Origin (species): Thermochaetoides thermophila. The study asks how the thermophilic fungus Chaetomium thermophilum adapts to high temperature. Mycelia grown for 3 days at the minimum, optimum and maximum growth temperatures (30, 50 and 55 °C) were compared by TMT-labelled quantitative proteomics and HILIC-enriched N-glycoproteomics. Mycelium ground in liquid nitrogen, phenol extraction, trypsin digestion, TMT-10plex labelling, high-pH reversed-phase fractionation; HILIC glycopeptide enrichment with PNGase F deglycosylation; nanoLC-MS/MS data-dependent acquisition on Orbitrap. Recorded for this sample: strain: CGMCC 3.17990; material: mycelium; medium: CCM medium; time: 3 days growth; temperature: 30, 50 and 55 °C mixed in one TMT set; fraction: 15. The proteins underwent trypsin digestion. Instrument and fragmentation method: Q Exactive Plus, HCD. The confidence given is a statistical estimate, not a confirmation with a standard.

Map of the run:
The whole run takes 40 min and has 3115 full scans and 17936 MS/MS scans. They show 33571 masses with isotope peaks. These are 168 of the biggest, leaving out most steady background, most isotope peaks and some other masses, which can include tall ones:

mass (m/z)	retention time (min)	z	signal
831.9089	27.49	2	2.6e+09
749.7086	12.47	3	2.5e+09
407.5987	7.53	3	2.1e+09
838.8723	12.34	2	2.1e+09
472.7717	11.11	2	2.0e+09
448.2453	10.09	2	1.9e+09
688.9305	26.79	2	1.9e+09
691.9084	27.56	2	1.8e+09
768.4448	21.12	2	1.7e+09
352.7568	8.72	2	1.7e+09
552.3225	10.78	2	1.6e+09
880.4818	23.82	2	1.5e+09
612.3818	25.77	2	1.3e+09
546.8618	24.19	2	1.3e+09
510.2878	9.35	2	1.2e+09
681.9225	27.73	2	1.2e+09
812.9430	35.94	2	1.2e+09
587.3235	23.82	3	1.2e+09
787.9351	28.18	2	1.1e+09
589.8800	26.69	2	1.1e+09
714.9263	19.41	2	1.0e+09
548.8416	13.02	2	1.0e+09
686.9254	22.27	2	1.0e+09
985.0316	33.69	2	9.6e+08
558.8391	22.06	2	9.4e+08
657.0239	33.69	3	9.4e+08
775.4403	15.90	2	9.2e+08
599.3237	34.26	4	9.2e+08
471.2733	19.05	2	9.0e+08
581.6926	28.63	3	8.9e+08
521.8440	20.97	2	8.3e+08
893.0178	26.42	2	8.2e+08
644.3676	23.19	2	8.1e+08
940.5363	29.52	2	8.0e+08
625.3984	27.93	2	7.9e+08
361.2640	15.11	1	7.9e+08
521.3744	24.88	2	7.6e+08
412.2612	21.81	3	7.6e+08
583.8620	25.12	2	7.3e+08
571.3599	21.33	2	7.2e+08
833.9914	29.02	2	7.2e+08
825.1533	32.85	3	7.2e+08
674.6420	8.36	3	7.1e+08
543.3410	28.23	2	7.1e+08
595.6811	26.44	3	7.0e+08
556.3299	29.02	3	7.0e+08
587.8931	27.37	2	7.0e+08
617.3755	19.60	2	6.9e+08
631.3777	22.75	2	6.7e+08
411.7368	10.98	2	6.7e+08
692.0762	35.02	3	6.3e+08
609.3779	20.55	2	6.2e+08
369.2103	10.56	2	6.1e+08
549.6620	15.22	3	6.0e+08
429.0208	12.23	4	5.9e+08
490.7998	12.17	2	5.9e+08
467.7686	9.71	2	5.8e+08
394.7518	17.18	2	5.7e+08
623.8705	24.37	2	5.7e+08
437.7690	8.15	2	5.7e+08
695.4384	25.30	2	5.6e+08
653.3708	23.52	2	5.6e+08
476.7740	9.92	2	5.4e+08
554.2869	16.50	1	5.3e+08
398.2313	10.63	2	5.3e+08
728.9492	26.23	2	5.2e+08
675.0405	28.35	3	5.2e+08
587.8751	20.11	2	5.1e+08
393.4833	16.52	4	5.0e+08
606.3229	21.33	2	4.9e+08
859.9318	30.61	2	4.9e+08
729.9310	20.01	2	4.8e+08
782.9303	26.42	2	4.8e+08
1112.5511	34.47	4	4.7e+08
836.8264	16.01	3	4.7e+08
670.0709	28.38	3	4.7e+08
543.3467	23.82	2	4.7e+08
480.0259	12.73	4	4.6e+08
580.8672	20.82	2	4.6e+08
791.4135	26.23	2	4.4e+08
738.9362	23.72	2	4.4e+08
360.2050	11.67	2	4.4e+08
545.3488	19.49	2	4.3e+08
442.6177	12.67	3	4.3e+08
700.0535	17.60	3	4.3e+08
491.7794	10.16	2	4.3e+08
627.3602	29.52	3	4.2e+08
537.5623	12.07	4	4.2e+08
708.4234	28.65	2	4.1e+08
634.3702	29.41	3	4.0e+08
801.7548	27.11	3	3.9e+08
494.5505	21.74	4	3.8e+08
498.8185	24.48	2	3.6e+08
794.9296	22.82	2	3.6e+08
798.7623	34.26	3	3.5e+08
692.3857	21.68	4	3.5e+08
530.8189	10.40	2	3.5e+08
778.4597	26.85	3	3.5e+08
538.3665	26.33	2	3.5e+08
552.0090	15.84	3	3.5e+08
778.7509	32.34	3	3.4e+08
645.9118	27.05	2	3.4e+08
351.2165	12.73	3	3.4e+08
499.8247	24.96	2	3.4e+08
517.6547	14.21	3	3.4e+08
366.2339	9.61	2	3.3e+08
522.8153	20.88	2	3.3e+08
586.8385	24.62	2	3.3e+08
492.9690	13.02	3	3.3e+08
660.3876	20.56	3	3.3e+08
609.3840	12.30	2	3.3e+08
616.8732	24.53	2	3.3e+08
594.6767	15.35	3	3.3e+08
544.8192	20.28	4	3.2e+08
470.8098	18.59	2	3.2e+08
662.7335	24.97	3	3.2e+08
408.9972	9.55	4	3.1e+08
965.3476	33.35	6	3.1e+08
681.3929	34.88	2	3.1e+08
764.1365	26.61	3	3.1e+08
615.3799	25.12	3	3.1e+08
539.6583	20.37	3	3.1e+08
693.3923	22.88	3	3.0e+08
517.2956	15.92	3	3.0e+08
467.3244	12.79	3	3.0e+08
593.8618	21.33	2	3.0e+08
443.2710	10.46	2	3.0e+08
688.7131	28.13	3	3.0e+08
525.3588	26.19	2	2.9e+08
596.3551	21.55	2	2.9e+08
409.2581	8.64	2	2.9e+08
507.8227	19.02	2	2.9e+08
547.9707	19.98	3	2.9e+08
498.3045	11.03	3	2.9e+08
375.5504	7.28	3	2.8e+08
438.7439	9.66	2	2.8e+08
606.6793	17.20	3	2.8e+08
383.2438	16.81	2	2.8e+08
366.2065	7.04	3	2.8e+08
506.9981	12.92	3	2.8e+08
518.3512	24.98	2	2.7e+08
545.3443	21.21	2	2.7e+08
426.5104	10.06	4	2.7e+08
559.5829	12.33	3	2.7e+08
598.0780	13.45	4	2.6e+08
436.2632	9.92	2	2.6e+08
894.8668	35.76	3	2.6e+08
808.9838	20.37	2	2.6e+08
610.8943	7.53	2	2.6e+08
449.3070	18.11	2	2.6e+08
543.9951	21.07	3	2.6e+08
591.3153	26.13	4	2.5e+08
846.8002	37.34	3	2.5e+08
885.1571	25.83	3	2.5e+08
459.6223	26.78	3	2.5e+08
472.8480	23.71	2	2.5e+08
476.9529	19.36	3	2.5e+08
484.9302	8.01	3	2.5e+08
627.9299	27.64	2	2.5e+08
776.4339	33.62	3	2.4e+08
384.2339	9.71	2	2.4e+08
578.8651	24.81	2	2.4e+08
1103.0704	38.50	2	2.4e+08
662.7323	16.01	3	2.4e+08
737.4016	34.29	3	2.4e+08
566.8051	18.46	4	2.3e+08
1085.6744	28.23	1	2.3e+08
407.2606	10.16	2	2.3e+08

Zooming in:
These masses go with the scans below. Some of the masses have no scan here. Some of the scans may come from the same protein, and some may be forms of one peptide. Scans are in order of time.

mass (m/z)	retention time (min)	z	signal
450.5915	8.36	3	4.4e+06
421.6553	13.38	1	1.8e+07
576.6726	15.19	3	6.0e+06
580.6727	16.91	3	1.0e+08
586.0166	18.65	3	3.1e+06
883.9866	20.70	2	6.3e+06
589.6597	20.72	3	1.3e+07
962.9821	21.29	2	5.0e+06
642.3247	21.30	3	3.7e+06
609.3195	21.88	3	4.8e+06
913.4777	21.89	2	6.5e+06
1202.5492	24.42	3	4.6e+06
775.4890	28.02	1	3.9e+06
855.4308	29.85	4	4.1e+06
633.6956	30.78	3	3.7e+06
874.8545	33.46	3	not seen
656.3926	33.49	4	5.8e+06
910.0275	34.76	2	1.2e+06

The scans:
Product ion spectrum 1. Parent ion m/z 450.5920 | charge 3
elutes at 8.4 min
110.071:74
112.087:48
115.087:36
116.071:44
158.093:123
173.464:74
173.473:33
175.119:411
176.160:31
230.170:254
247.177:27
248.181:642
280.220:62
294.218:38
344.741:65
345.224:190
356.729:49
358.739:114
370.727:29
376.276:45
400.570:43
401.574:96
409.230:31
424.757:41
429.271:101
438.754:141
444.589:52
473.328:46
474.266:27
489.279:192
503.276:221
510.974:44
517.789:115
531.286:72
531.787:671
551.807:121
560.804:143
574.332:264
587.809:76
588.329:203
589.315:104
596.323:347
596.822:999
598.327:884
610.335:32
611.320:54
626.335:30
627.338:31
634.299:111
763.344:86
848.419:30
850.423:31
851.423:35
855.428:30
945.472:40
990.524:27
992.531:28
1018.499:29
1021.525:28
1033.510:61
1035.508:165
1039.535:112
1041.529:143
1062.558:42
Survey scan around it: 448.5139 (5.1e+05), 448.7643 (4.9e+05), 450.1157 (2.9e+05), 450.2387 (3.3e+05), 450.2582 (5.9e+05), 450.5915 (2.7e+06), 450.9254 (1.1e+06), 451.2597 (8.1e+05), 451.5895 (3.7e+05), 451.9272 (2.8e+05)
Assigned peaks:
175.119 → y1
345.224 → y3
474.266 → y4
634.299 → y5
763.344 → y6
294.218 → b1++
358.739 → b2++
438.754 → b3++
503.276 → b4++
1062.558 → b5
531.787 → b5++
588.329 → b6++
158.093 → y1-NH3
444.589 → prec-H2O+++
112.087 → R-NH3 immonium
230.170 → cleaved tag
Likeliest peptide: (+229.16)-K(+229.16)EC(+57.02)EGIR (confidence 99%)
Source protein: DUF3500 domain-containing protein (CTHT_0059850, G0SEV6, Chaetomium thermophilum)

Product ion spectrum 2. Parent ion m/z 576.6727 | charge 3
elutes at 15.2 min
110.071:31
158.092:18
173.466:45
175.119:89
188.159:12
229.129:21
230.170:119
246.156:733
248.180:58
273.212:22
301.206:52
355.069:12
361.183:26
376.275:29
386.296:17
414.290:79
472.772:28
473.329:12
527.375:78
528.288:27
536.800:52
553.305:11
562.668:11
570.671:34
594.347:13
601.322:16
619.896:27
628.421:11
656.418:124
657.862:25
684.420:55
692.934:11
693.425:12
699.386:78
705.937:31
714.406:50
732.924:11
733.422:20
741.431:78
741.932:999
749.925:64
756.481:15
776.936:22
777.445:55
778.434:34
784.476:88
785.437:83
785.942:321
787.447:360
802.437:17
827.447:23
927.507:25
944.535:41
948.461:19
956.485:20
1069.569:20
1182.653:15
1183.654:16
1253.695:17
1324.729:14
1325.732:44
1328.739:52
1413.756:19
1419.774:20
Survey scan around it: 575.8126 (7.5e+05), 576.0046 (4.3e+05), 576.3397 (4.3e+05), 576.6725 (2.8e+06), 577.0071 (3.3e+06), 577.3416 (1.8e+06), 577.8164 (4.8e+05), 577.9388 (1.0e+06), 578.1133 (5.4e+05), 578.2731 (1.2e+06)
Assigned peaks:
175.119 → y1
246.156 → y2
361.183 → y3
944.535 → y6
472.772 → y6++
536.800 → y7++
601.322 → y8++
657.862 → y9++
714.406 → y10++
301.206 → b1
414.290 → b2
527.375 → b3
656.418 → b4
784.476 → b5
619.896 → b7++
684.420 → b8++
741.932 → b9++
777.445 → b10++
158.092 → y1-NH3
229.129 → y2-NH3
927.507 → y6-NH3
528.288 → y7-NH3++
732.924 → b9-H2O++
733.422 → b9-NH3++
273.212 → a1
386.296 → a2
628.421 → a4
756.481 → a5
570.671 → prec-H2O+++
699.386 → int(PK(+229.16)ED)
230.170 → cleaved tag
Likeliest peptide: (+229.16)-ALLEQPK(+229.16)EDAR (confidence 99%)
Source protein: Protein transport protein SEC23 (CTHT_0066370, G0SGH7, Chaetomium thermophilum)

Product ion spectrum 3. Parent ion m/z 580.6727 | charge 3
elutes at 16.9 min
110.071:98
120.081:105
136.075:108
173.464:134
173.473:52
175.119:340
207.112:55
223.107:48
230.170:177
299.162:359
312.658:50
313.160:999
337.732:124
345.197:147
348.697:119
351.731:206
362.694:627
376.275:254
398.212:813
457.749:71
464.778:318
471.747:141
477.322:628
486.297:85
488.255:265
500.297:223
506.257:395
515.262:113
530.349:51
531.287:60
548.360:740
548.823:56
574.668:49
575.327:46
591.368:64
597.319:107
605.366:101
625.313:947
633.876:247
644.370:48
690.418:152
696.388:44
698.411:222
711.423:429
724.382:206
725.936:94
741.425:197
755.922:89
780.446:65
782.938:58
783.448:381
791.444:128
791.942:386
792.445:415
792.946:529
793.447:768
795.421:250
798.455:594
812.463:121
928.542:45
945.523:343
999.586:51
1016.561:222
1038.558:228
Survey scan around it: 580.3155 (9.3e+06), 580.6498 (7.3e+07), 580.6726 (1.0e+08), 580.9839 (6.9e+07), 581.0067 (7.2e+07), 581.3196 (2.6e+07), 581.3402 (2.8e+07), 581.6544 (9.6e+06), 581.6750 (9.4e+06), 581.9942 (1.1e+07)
Assigned peaks:
175.119 → y1
531.287 → y5
644.370 → y6
741.425 → y7
812.463 → y8
1038.558 → y10
698.411 → y11++
345.197 → b1
351.731 → b2++
928.542 → b4
464.778 → b4++
999.586 → b5
500.297 → b5++
548.823 → b6++
605.366 → b7++
633.876 → b8++
690.418 → b9++
725.936 → b10++
783.448 → b11++
574.668 → prec-H2O+++
230.170 → cleaved tag
Likeliest peptide: (+229.16)-DK(+229.16)PEAPLGLADR (confidence 99%)
Source protein: Uncharacterized protein (CTHT_0057380, G0SCI7, Chaetomium thermophilum)
Likely co-fragmented peptide: (+229.16)-EEHVAFSYATK(+229.16) (3+), giving y1 376.275, y2 477.322, b2 488.255, y3 548.360, b3 625.313, y4 711.423, b4 724.382, b5 795.421, y5 798.455, y6 945.523, y7 1016.561

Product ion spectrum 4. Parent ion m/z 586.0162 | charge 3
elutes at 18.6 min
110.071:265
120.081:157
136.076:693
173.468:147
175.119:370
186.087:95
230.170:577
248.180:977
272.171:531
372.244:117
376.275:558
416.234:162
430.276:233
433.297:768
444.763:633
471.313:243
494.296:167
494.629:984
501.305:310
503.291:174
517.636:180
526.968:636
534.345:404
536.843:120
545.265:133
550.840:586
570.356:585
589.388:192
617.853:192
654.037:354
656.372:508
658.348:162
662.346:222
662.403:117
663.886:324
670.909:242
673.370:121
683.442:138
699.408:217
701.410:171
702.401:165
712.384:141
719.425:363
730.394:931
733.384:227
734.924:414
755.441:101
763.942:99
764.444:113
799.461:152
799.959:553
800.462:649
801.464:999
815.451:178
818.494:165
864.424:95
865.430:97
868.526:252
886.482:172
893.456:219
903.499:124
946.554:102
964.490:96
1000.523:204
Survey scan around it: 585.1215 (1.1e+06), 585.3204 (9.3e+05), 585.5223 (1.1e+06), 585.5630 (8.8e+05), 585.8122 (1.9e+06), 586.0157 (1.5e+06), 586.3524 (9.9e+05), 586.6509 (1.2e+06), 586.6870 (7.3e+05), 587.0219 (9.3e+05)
Assigned peaks:
175.119 → y1
430.276 → y4
656.372 → y6
755.441 → y7
868.526 → y8
670.909 → y10++
416.234 → b2
444.763 → b4++
501.305 → b5++
550.840 → b6++
663.886 → b8++
699.408 → b9++
734.924 → b10++
230.170 → cleaved tag
Likeliest peptide: (+229.16)-ADK(+229.16)DLVPEAAIR (confidence 99%)
Source protein: Uncharacterized protein (CTHT_0057380, G0SCI7, Chaetomium thermophilum)

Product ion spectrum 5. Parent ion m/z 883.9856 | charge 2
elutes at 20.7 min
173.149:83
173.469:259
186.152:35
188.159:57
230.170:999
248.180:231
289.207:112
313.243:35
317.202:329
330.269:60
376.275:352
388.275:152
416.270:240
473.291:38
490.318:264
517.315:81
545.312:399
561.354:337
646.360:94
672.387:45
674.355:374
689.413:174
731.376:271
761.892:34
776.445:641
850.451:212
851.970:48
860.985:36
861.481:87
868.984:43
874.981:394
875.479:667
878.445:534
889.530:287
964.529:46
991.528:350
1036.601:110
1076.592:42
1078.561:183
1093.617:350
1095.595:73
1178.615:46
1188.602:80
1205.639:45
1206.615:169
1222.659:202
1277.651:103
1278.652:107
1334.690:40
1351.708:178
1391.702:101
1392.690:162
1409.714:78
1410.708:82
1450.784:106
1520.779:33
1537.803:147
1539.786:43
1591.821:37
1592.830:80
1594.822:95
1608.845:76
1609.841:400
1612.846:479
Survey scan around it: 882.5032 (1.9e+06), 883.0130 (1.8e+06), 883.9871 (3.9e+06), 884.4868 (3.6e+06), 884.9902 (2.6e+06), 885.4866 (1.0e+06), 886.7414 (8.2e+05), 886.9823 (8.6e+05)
Assigned peaks:
376.275 → y1
490.318 → y2
561.354 → y3
689.413 → y4
776.445 → y5
889.530 → y6
1036.601 → y7
1093.617 → y8
1222.659 → y9
1351.708 → y10
1450.784 → y11
317.202 → b1
416.270 → b2
545.312 → b3
674.355 → b4
731.376 → b5
878.445 → b6
991.528 → b7
1078.561 → b8
1206.615 → b9
1277.651 → b10
1391.702 → b11
473.291 → y2-NH3
672.387 → y4-NH3
1076.592 → y8-NH3
1205.639 → y9-NH3
1188.602 → b9-H2O
289.207 → a1
388.275 → a2
517.315 → a3
646.360 → a4
850.451 → a6
874.981 → prec-H2O++
875.479 → prec-NH3++
230.170 → cleaved tag
1278.652 → b10 M+1
Likeliest peptide: (+229.16)-SVEEGFISQANK(+229.16) (confidence 99%)
Source protein: Lysine decarboxylase-like protein (CTHT_0028220, G0S7I1, Chaetomium thermophilum)

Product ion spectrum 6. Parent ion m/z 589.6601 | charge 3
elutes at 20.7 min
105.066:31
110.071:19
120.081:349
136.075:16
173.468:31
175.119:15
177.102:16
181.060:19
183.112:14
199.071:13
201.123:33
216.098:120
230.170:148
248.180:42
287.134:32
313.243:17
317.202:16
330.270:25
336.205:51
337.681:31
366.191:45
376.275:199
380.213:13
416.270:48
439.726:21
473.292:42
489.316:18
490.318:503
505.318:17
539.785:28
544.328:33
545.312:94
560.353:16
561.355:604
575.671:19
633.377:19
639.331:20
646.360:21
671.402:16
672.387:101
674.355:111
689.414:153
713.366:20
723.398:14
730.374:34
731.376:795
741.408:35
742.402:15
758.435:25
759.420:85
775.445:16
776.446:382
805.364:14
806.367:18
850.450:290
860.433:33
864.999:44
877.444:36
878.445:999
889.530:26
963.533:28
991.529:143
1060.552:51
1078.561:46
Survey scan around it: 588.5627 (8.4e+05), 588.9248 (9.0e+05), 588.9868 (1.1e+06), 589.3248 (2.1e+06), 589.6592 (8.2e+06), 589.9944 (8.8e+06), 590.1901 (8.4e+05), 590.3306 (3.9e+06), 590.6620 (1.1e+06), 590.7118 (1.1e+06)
Same neutral mass as scan 5, in a different charge state and at about the same time. Shared peaks include scan 5's b7, b8, y1, y2, y3, y4, y5 and y6.
Assigned peaks:
376.275 → y1
490.318 → y2
561.355 → y3
689.414 → y4
776.446 → y5
889.530 → y6
317.202 → b1
416.270 → b2
545.312 → b3
674.355 → b4
731.376 → b5
878.445 → b6
991.529 → b7
1078.561 → b8
473.292 → y2-NH3
544.328 → y3-NH3
671.402 → y4-H2O
672.387 → y4-NH3
758.435 → y5-H2O
759.420 → y5-NH3
380.213 → y5-NH3++
713.366 → b5-H2O
860.433 → b6-H2O
1060.552 → b8-H2O
646.360 → a4
850.450 → a6
963.533 → a7
183.112 → int(IS-H2O)
201.123 → int(IS)
216.098 → int(SQ)
287.134 → int(SQA)
120.081 → F immonium
230.170 → cleaved tag
Likeliest peptide: (+229.16)-SVEEGFISQANK(+229.16) (confidence 99%)
Source protein: Lysine decarboxylase-like protein (CTHT_0028220, G0S7I1, Chaetomium thermophilum)

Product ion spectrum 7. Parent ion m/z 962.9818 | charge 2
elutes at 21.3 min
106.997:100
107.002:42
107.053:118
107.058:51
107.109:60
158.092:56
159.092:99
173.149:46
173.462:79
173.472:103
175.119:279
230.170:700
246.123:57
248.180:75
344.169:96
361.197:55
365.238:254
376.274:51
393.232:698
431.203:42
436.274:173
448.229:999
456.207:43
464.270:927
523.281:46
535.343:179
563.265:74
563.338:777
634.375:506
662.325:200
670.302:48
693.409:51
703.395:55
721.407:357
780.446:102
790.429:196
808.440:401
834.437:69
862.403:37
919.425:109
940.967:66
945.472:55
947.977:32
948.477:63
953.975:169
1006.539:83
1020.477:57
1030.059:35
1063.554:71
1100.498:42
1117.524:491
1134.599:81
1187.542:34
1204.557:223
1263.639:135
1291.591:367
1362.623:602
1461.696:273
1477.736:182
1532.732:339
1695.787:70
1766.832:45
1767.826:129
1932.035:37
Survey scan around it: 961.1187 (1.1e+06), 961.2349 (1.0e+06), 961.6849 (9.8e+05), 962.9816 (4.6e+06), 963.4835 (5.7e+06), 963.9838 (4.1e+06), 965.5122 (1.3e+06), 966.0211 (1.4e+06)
Assigned peaks:
175.119 → y1
361.197 → y2
448.229 → y3
662.325 → y5
862.403 → y7
919.425 → y8
1020.477 → y9
1117.524 → y10
1204.557 → y11
1291.591 → y12
1362.623 → y13
1461.696 → y14
1532.732 → y15
393.232 → b1
464.270 → b2
563.338 → b3
634.375 → b4
721.407 → b5
808.440 → b6
1006.539 → b8
1063.554 → b9
1134.599 → b10
1263.639 → b11
1477.736 → b13
158.092 → y1-NH3
344.169 → y2-NH3
431.203 → y3-NH3
1100.498 → y10-NH3
703.395 → b5-H2O
790.429 → b6-H2O
365.238 → a1
436.274 → a2
535.343 → a3
693.409 → a5
780.446 → a6
953.975 → prec-H2O++
456.207 → int(PTGAE)
159.092 → W immonium
230.170 → cleaved tag
Likeliest peptide: (+229.16)-YAVASSPTGAEVDSWR (confidence 99%)
Source protein: tRNA ligase (CTHT_0034810, G0S6G2, Chaetomium thermophilum)

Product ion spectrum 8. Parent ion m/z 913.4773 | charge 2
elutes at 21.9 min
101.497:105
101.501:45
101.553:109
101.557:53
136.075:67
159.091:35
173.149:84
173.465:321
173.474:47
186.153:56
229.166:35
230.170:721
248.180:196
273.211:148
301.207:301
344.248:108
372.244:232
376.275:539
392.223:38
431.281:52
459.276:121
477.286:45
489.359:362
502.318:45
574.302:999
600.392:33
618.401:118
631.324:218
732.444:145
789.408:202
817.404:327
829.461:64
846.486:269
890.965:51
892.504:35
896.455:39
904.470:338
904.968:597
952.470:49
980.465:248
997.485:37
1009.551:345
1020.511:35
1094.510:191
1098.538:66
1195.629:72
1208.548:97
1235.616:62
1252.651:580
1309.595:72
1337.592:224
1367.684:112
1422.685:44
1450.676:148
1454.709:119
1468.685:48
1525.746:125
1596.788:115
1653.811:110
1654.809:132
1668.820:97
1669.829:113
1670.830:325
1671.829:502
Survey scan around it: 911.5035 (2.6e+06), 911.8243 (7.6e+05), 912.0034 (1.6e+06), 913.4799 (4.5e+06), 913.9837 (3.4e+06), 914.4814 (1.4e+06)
Assigned peaks:
376.275 → y1
489.359 → y2
618.401 → y3
732.444 → y4
846.486 → y5
1009.551 → y6
1195.629 → y7
1252.651 → y8
1367.684 → y9
1454.709 → y10
1525.746 → y11
301.207 → b1
372.244 → b2
459.276 → b3
574.302 → b4
631.324 → b5
817.404 → b6
980.465 → b7
1094.510 → b8
1208.548 → b9
1337.592 → b10
1450.676 → b11
600.392 → y3-H2O
829.461 → y5-NH3
1235.616 → y8-NH3
273.211 → a1
344.248 → a2
431.281 → a3
789.408 → a6
952.470 → a7
1309.595 → a10
1422.685 → a11
904.470 → prec-H2O++
904.968 → prec-NH3++
136.075 → Y immonium
159.091 → W immonium
230.170 → cleaved tag
Likeliest peptide: (+229.16)-AASDGWYNNELK(+229.16) (confidence 99%)
Source protein: SCP / tpx-1 / ag5 / PR-1 / sc7 family of extracellular domain-containing protein (CTHT_0010960, G0S0R4, Chaetomium thermophilum)

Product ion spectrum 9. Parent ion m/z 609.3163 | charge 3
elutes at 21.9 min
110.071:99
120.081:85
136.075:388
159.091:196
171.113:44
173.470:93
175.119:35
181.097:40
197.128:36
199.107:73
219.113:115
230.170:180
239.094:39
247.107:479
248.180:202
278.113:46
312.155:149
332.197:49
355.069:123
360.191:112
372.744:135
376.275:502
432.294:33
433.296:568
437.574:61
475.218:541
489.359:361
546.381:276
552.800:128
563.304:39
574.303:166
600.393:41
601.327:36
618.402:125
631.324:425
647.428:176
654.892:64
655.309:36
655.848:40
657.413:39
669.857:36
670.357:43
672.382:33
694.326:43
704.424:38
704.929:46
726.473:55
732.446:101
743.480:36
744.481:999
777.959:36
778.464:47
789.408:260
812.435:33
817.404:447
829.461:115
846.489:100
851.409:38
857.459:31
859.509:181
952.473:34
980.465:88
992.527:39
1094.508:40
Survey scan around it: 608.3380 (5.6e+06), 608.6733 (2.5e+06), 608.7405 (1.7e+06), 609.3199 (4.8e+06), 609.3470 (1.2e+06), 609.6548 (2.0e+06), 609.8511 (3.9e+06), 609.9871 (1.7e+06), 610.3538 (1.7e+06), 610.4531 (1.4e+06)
Same neutral mass as scan 8, in a different charge state and at about the same time. Recurring here: that scan's b6, b7, b8, y1, y2, y3, y4 and y5.
Assigned peaks:
376.275 → y1
489.359 → y2
618.402 → y3
732.446 → y4
846.489 → y5
574.303 → b4
631.324 → b5
817.404 → b6
980.465 → b7
1094.508 → b8
600.393 → y3-H2O
829.461 → y5-NH3
992.527 → y6-NH3
789.408 → a6
952.473 → a7
136.075 → Y immonium
159.091 → W immonium
230.170 → cleaved tag
Likeliest peptide: (+229.16)-AASDGWYNNELK(+229.16) (confidence 90%)
Source protein: SCP / tpx-1 / ag5 / PR-1 / sc7 family of extracellular domain-containing protein (CTHT_0010960, G0S0R4, Chaetomium thermophilum)

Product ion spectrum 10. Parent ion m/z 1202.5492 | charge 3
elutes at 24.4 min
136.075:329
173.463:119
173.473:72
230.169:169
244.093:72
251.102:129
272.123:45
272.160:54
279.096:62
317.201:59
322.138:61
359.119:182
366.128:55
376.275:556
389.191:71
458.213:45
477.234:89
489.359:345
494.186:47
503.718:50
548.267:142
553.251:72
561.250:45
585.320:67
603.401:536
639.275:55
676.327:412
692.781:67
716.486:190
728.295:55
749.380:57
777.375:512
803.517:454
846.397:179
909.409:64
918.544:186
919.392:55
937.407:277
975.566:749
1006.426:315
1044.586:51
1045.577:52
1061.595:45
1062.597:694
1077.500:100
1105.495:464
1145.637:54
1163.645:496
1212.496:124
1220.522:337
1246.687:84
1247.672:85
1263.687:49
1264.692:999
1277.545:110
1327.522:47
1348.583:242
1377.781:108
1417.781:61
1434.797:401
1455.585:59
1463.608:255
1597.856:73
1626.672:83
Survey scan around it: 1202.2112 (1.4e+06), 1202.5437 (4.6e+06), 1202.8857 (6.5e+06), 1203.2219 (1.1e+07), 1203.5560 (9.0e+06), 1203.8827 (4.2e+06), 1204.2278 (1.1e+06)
Assigned peaks: no assignments
Likeliest peptide: no confident match

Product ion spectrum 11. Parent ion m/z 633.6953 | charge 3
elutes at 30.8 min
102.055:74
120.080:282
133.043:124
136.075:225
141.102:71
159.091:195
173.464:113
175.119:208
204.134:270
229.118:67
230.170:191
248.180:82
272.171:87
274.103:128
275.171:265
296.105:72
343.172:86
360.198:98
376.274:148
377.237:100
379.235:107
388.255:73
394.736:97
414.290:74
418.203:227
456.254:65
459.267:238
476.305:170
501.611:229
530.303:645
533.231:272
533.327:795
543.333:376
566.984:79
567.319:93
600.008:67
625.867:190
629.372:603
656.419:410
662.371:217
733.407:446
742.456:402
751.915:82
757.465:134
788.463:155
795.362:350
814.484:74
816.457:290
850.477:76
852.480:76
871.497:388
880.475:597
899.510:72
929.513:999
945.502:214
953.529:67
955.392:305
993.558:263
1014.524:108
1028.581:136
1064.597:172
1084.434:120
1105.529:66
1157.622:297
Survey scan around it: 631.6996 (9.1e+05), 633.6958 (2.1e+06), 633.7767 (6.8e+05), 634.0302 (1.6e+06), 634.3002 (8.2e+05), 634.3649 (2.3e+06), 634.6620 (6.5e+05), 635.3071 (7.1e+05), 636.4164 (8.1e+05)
Assigned peaks:
175.119 → y1
360.198 → y3
459.267 → y4
530.303 → y5
629.372 → y6
742.456 → y7
871.497 → y8
414.290 → b2
543.333 → b3
656.419 → b4
757.465 → b5
814.484 → b6
929.513 → b7
1028.581 → b8
1157.622 → b9
343.172 → y3-NH3
274.103 → int(TGD)
102.055 → E immonium
230.170 → cleaved tag
Likeliest peptide: (+229.16)-ALELTGDVELVAVNAR (confidence 99%)
Source protein: protein disulfide-isomerase (CTHT_0055600, G0SC20, Chaetomium thermophilum)

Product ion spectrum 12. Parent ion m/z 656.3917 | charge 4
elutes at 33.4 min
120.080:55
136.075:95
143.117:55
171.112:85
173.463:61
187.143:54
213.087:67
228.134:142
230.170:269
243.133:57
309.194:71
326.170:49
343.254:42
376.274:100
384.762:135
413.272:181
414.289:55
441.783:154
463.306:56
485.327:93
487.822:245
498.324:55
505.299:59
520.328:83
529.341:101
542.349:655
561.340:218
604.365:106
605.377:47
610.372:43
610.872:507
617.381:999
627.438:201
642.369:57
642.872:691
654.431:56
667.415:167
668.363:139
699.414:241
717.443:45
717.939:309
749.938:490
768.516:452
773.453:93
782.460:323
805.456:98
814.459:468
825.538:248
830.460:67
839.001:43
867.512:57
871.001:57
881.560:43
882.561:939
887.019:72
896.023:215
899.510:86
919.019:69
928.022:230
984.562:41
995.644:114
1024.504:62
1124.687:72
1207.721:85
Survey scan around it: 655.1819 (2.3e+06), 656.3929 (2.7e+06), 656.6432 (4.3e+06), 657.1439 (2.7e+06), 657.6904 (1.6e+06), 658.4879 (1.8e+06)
Assigned peaks:
376.274 → y1
463.306 → y2
520.328 → y3
617.381 → y4
309.194 → y4++
487.822 → y5++
561.340 → y6++
642.872 → y7++
699.414 → y8++
749.938 → y9++
814.459 → y10++
871.001 → y11++
899.510 → y12++
928.022 → y13++
984.562 → y14++
343.254 → b1
414.289 → b2
485.327 → b3
542.349 → b4
768.516 → b6
825.538 → b7
882.561 → b8
995.644 → b9
1124.687 → b10
529.341 → y6-CH4SO++
610.872 → y7-CH4SO++
667.415 → y8-CH4SO++
717.939 → y9-CH4SO++
782.460 → y10-CH4SO++
805.456 → y10-H2O++
839.001 → y11-CH4SO++
867.512 → y12-CH4SO++
896.023 → y13-CH4SO++
919.019 → y13-H2O++
1207.721 → b11-H2O
143.117 → int(GI-CO)
171.112 → int(GI)
228.134 → int(LGG)
243.133 → int(LE)
505.299 → int(M(+15.99)K(+229.16))
668.363 → int(YM(+15.99)K(+229.16))
136.075 → Y immonium
230.170 → cleaved tag
Likeliest peptide: (+229.16)-LAAGILGGLETIYM(+15.99)K(+229.16)PGSK(+229.16) (confidence 99%)
Source protein: rRNA 2'-O-methyltransferase fibrillarin (CTHT_0067980, G0SGY2, Chaetomium thermophilum)

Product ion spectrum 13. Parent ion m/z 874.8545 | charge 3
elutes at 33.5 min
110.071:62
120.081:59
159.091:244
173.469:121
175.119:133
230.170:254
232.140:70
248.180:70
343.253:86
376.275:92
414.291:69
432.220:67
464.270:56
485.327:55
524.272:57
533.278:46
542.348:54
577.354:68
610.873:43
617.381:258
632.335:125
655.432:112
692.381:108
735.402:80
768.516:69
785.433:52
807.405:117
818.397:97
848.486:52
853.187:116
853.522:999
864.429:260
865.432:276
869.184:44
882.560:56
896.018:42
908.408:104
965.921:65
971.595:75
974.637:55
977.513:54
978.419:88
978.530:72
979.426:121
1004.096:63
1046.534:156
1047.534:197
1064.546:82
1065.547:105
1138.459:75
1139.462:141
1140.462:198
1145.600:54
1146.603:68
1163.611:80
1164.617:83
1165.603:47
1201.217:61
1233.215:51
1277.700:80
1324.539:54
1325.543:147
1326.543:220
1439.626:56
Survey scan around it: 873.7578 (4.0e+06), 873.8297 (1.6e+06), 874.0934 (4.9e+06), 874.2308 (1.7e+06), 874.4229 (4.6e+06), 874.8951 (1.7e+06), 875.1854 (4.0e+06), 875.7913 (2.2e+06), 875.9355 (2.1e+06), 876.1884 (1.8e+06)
The same neutral mass as scan 12, in a different charge state and at about the same time. The peaks in common include that scan's b1, b2, b3, b4, b6, b8, y1 and y4.
Assigned peaks:
376.275 → y1
617.381 → y4
974.637 → y5
343.253 → b1
414.291 → b2
485.327 → b3
542.348 → b4
655.432 → b5
768.516 → b6
882.560 → b8
853.522 → prec-CH4SO+++
869.184 → prec-NH3+++
230.170 → cleaved tag
Likeliest peptide: (+229.16)-LAAGILGGLETIYM(+15.99)K(+229.16)PGSK(+229.16) (confidence 90%)
Source protein: rRNA 2'-O-methyltransferase fibrillarin (CTHT_0067980, G0SGY2, Chaetomium thermophilum)

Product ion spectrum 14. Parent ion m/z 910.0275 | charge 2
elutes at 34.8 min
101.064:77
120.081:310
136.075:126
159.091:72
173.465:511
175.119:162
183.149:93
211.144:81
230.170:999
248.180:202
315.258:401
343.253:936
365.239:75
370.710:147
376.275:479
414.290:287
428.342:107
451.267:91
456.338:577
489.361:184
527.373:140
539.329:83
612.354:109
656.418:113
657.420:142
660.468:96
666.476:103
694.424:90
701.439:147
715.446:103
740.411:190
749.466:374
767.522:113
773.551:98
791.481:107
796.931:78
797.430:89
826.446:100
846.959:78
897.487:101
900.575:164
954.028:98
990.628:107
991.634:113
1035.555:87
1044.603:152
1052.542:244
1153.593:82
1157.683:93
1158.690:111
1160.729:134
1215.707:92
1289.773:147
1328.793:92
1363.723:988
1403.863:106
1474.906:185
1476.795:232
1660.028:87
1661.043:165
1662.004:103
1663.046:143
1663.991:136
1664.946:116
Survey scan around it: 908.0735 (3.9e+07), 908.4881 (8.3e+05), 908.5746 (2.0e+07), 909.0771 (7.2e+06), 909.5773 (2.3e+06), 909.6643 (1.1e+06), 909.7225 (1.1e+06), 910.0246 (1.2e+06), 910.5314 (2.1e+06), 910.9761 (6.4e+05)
Assigned peaks:
175.119 → y1
451.267 → y3
826.446 → y6
1052.542 → y8
1153.593 → y9
1363.723 → y11
1476.795 → y12
343.253 → b1
456.338 → b2
666.476 → b4
767.522 → b5
315.258 → a1
428.342 → a2
120.081 → F immonium
136.075 → Y immonium
230.170 → cleaved tag
Likeliest peptide: (+229.16)-IIPLTPEFVEYIR (confidence 99%)
Source protein: Putative cell division cycle protein (CTHT_0022960, G0S4I6, Chaetomium thermophilum)

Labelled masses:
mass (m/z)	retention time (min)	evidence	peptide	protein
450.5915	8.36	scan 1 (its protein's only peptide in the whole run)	(+229.16)-K(+229.16)EC(+57.02)EGIR	DUF3500 domain-containing protein (G0SEV6) (rests on one peptide)
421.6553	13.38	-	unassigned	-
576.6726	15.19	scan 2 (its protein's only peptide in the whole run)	(+229.16)-ALLEQPK(+229.16)EDAR	Protein transport protein SEC23 (G0SGH7) (rests on one peptide)
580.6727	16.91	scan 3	(+229.16)-DK(+229.16)PEAPLGLADR	Uncharacterized protein (G0SCI7)
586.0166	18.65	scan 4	(+229.16)-ADK(+229.16)DLVPEAAIR	Uncharacterized protein (G0SCI7)
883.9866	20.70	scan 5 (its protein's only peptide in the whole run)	(+229.16)-SVEEGFISQANK(+229.16)	Lysine decarboxylase-like protein (G0S7I1) (rests on one peptide)
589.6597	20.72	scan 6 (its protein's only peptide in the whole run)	(+229.16)-SVEEGFISQANK(+229.16)	Lysine decarboxylase-like protein (G0S7I1) (rests on one peptide)
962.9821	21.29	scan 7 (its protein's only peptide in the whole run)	(+229.16)-YAVASSPTGAEVDSWR	tRNA ligase (G0S6G2) (rests on one peptide)
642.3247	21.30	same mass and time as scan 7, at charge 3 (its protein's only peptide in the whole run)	(+229.16)-YAVASSPTGAEVDSWR	tRNA ligase (G0S6G2) (rests on one peptide)
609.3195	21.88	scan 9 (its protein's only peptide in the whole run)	(+229.16)-AASDGWYNNELK(+229.16)	SCP / tpx-1 / ag5 / PR-1 / sc7 family of extracellular domain-containing protein (G0S0R4) (rests on one peptide)
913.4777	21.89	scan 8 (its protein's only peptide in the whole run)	(+229.16)-AASDGWYNNELK(+229.16)	SCP / tpx-1 / ag5 / PR-1 / sc7 family of extracellular domain-containing protein (G0S0R4) (rests on one peptide)
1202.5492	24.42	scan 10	unassigned	-
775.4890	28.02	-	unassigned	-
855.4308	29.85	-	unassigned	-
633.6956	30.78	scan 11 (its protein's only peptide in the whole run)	(+229.16)-ALELTGDVELVAVNAR	protein disulfide-isomerase (G0SC20) (rests on one peptide)
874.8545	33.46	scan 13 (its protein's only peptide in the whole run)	(+229.16)-LAAGILGGLETIYM(+15.99)K(+229.16)PGSK(+229.16)	rRNA 2'-O-methyltransferase fibrillarin (G0SGY2) (rests on one peptide)
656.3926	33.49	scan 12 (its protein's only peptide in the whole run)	(+229.16)-LAAGILGGLETIYM(+15.99)K(+229.16)PGSK(+229.16)	rRNA 2'-O-methyltransferase fibrillarin (G0SGY2) (rests on one peptide)
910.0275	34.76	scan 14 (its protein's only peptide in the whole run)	(+229.16)-IIPLTPEFVEYIR	Putative cell division cycle protein (G0S4I6) (rests on one peptide)

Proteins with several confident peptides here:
- Scans 3 and 4: 2 peptides of Uncharacterized protein (CTHT_0057380, G0SCI7, Chaetomium thermophilum). These scans cover residues 63-74 and 111-122 of its 133 residues.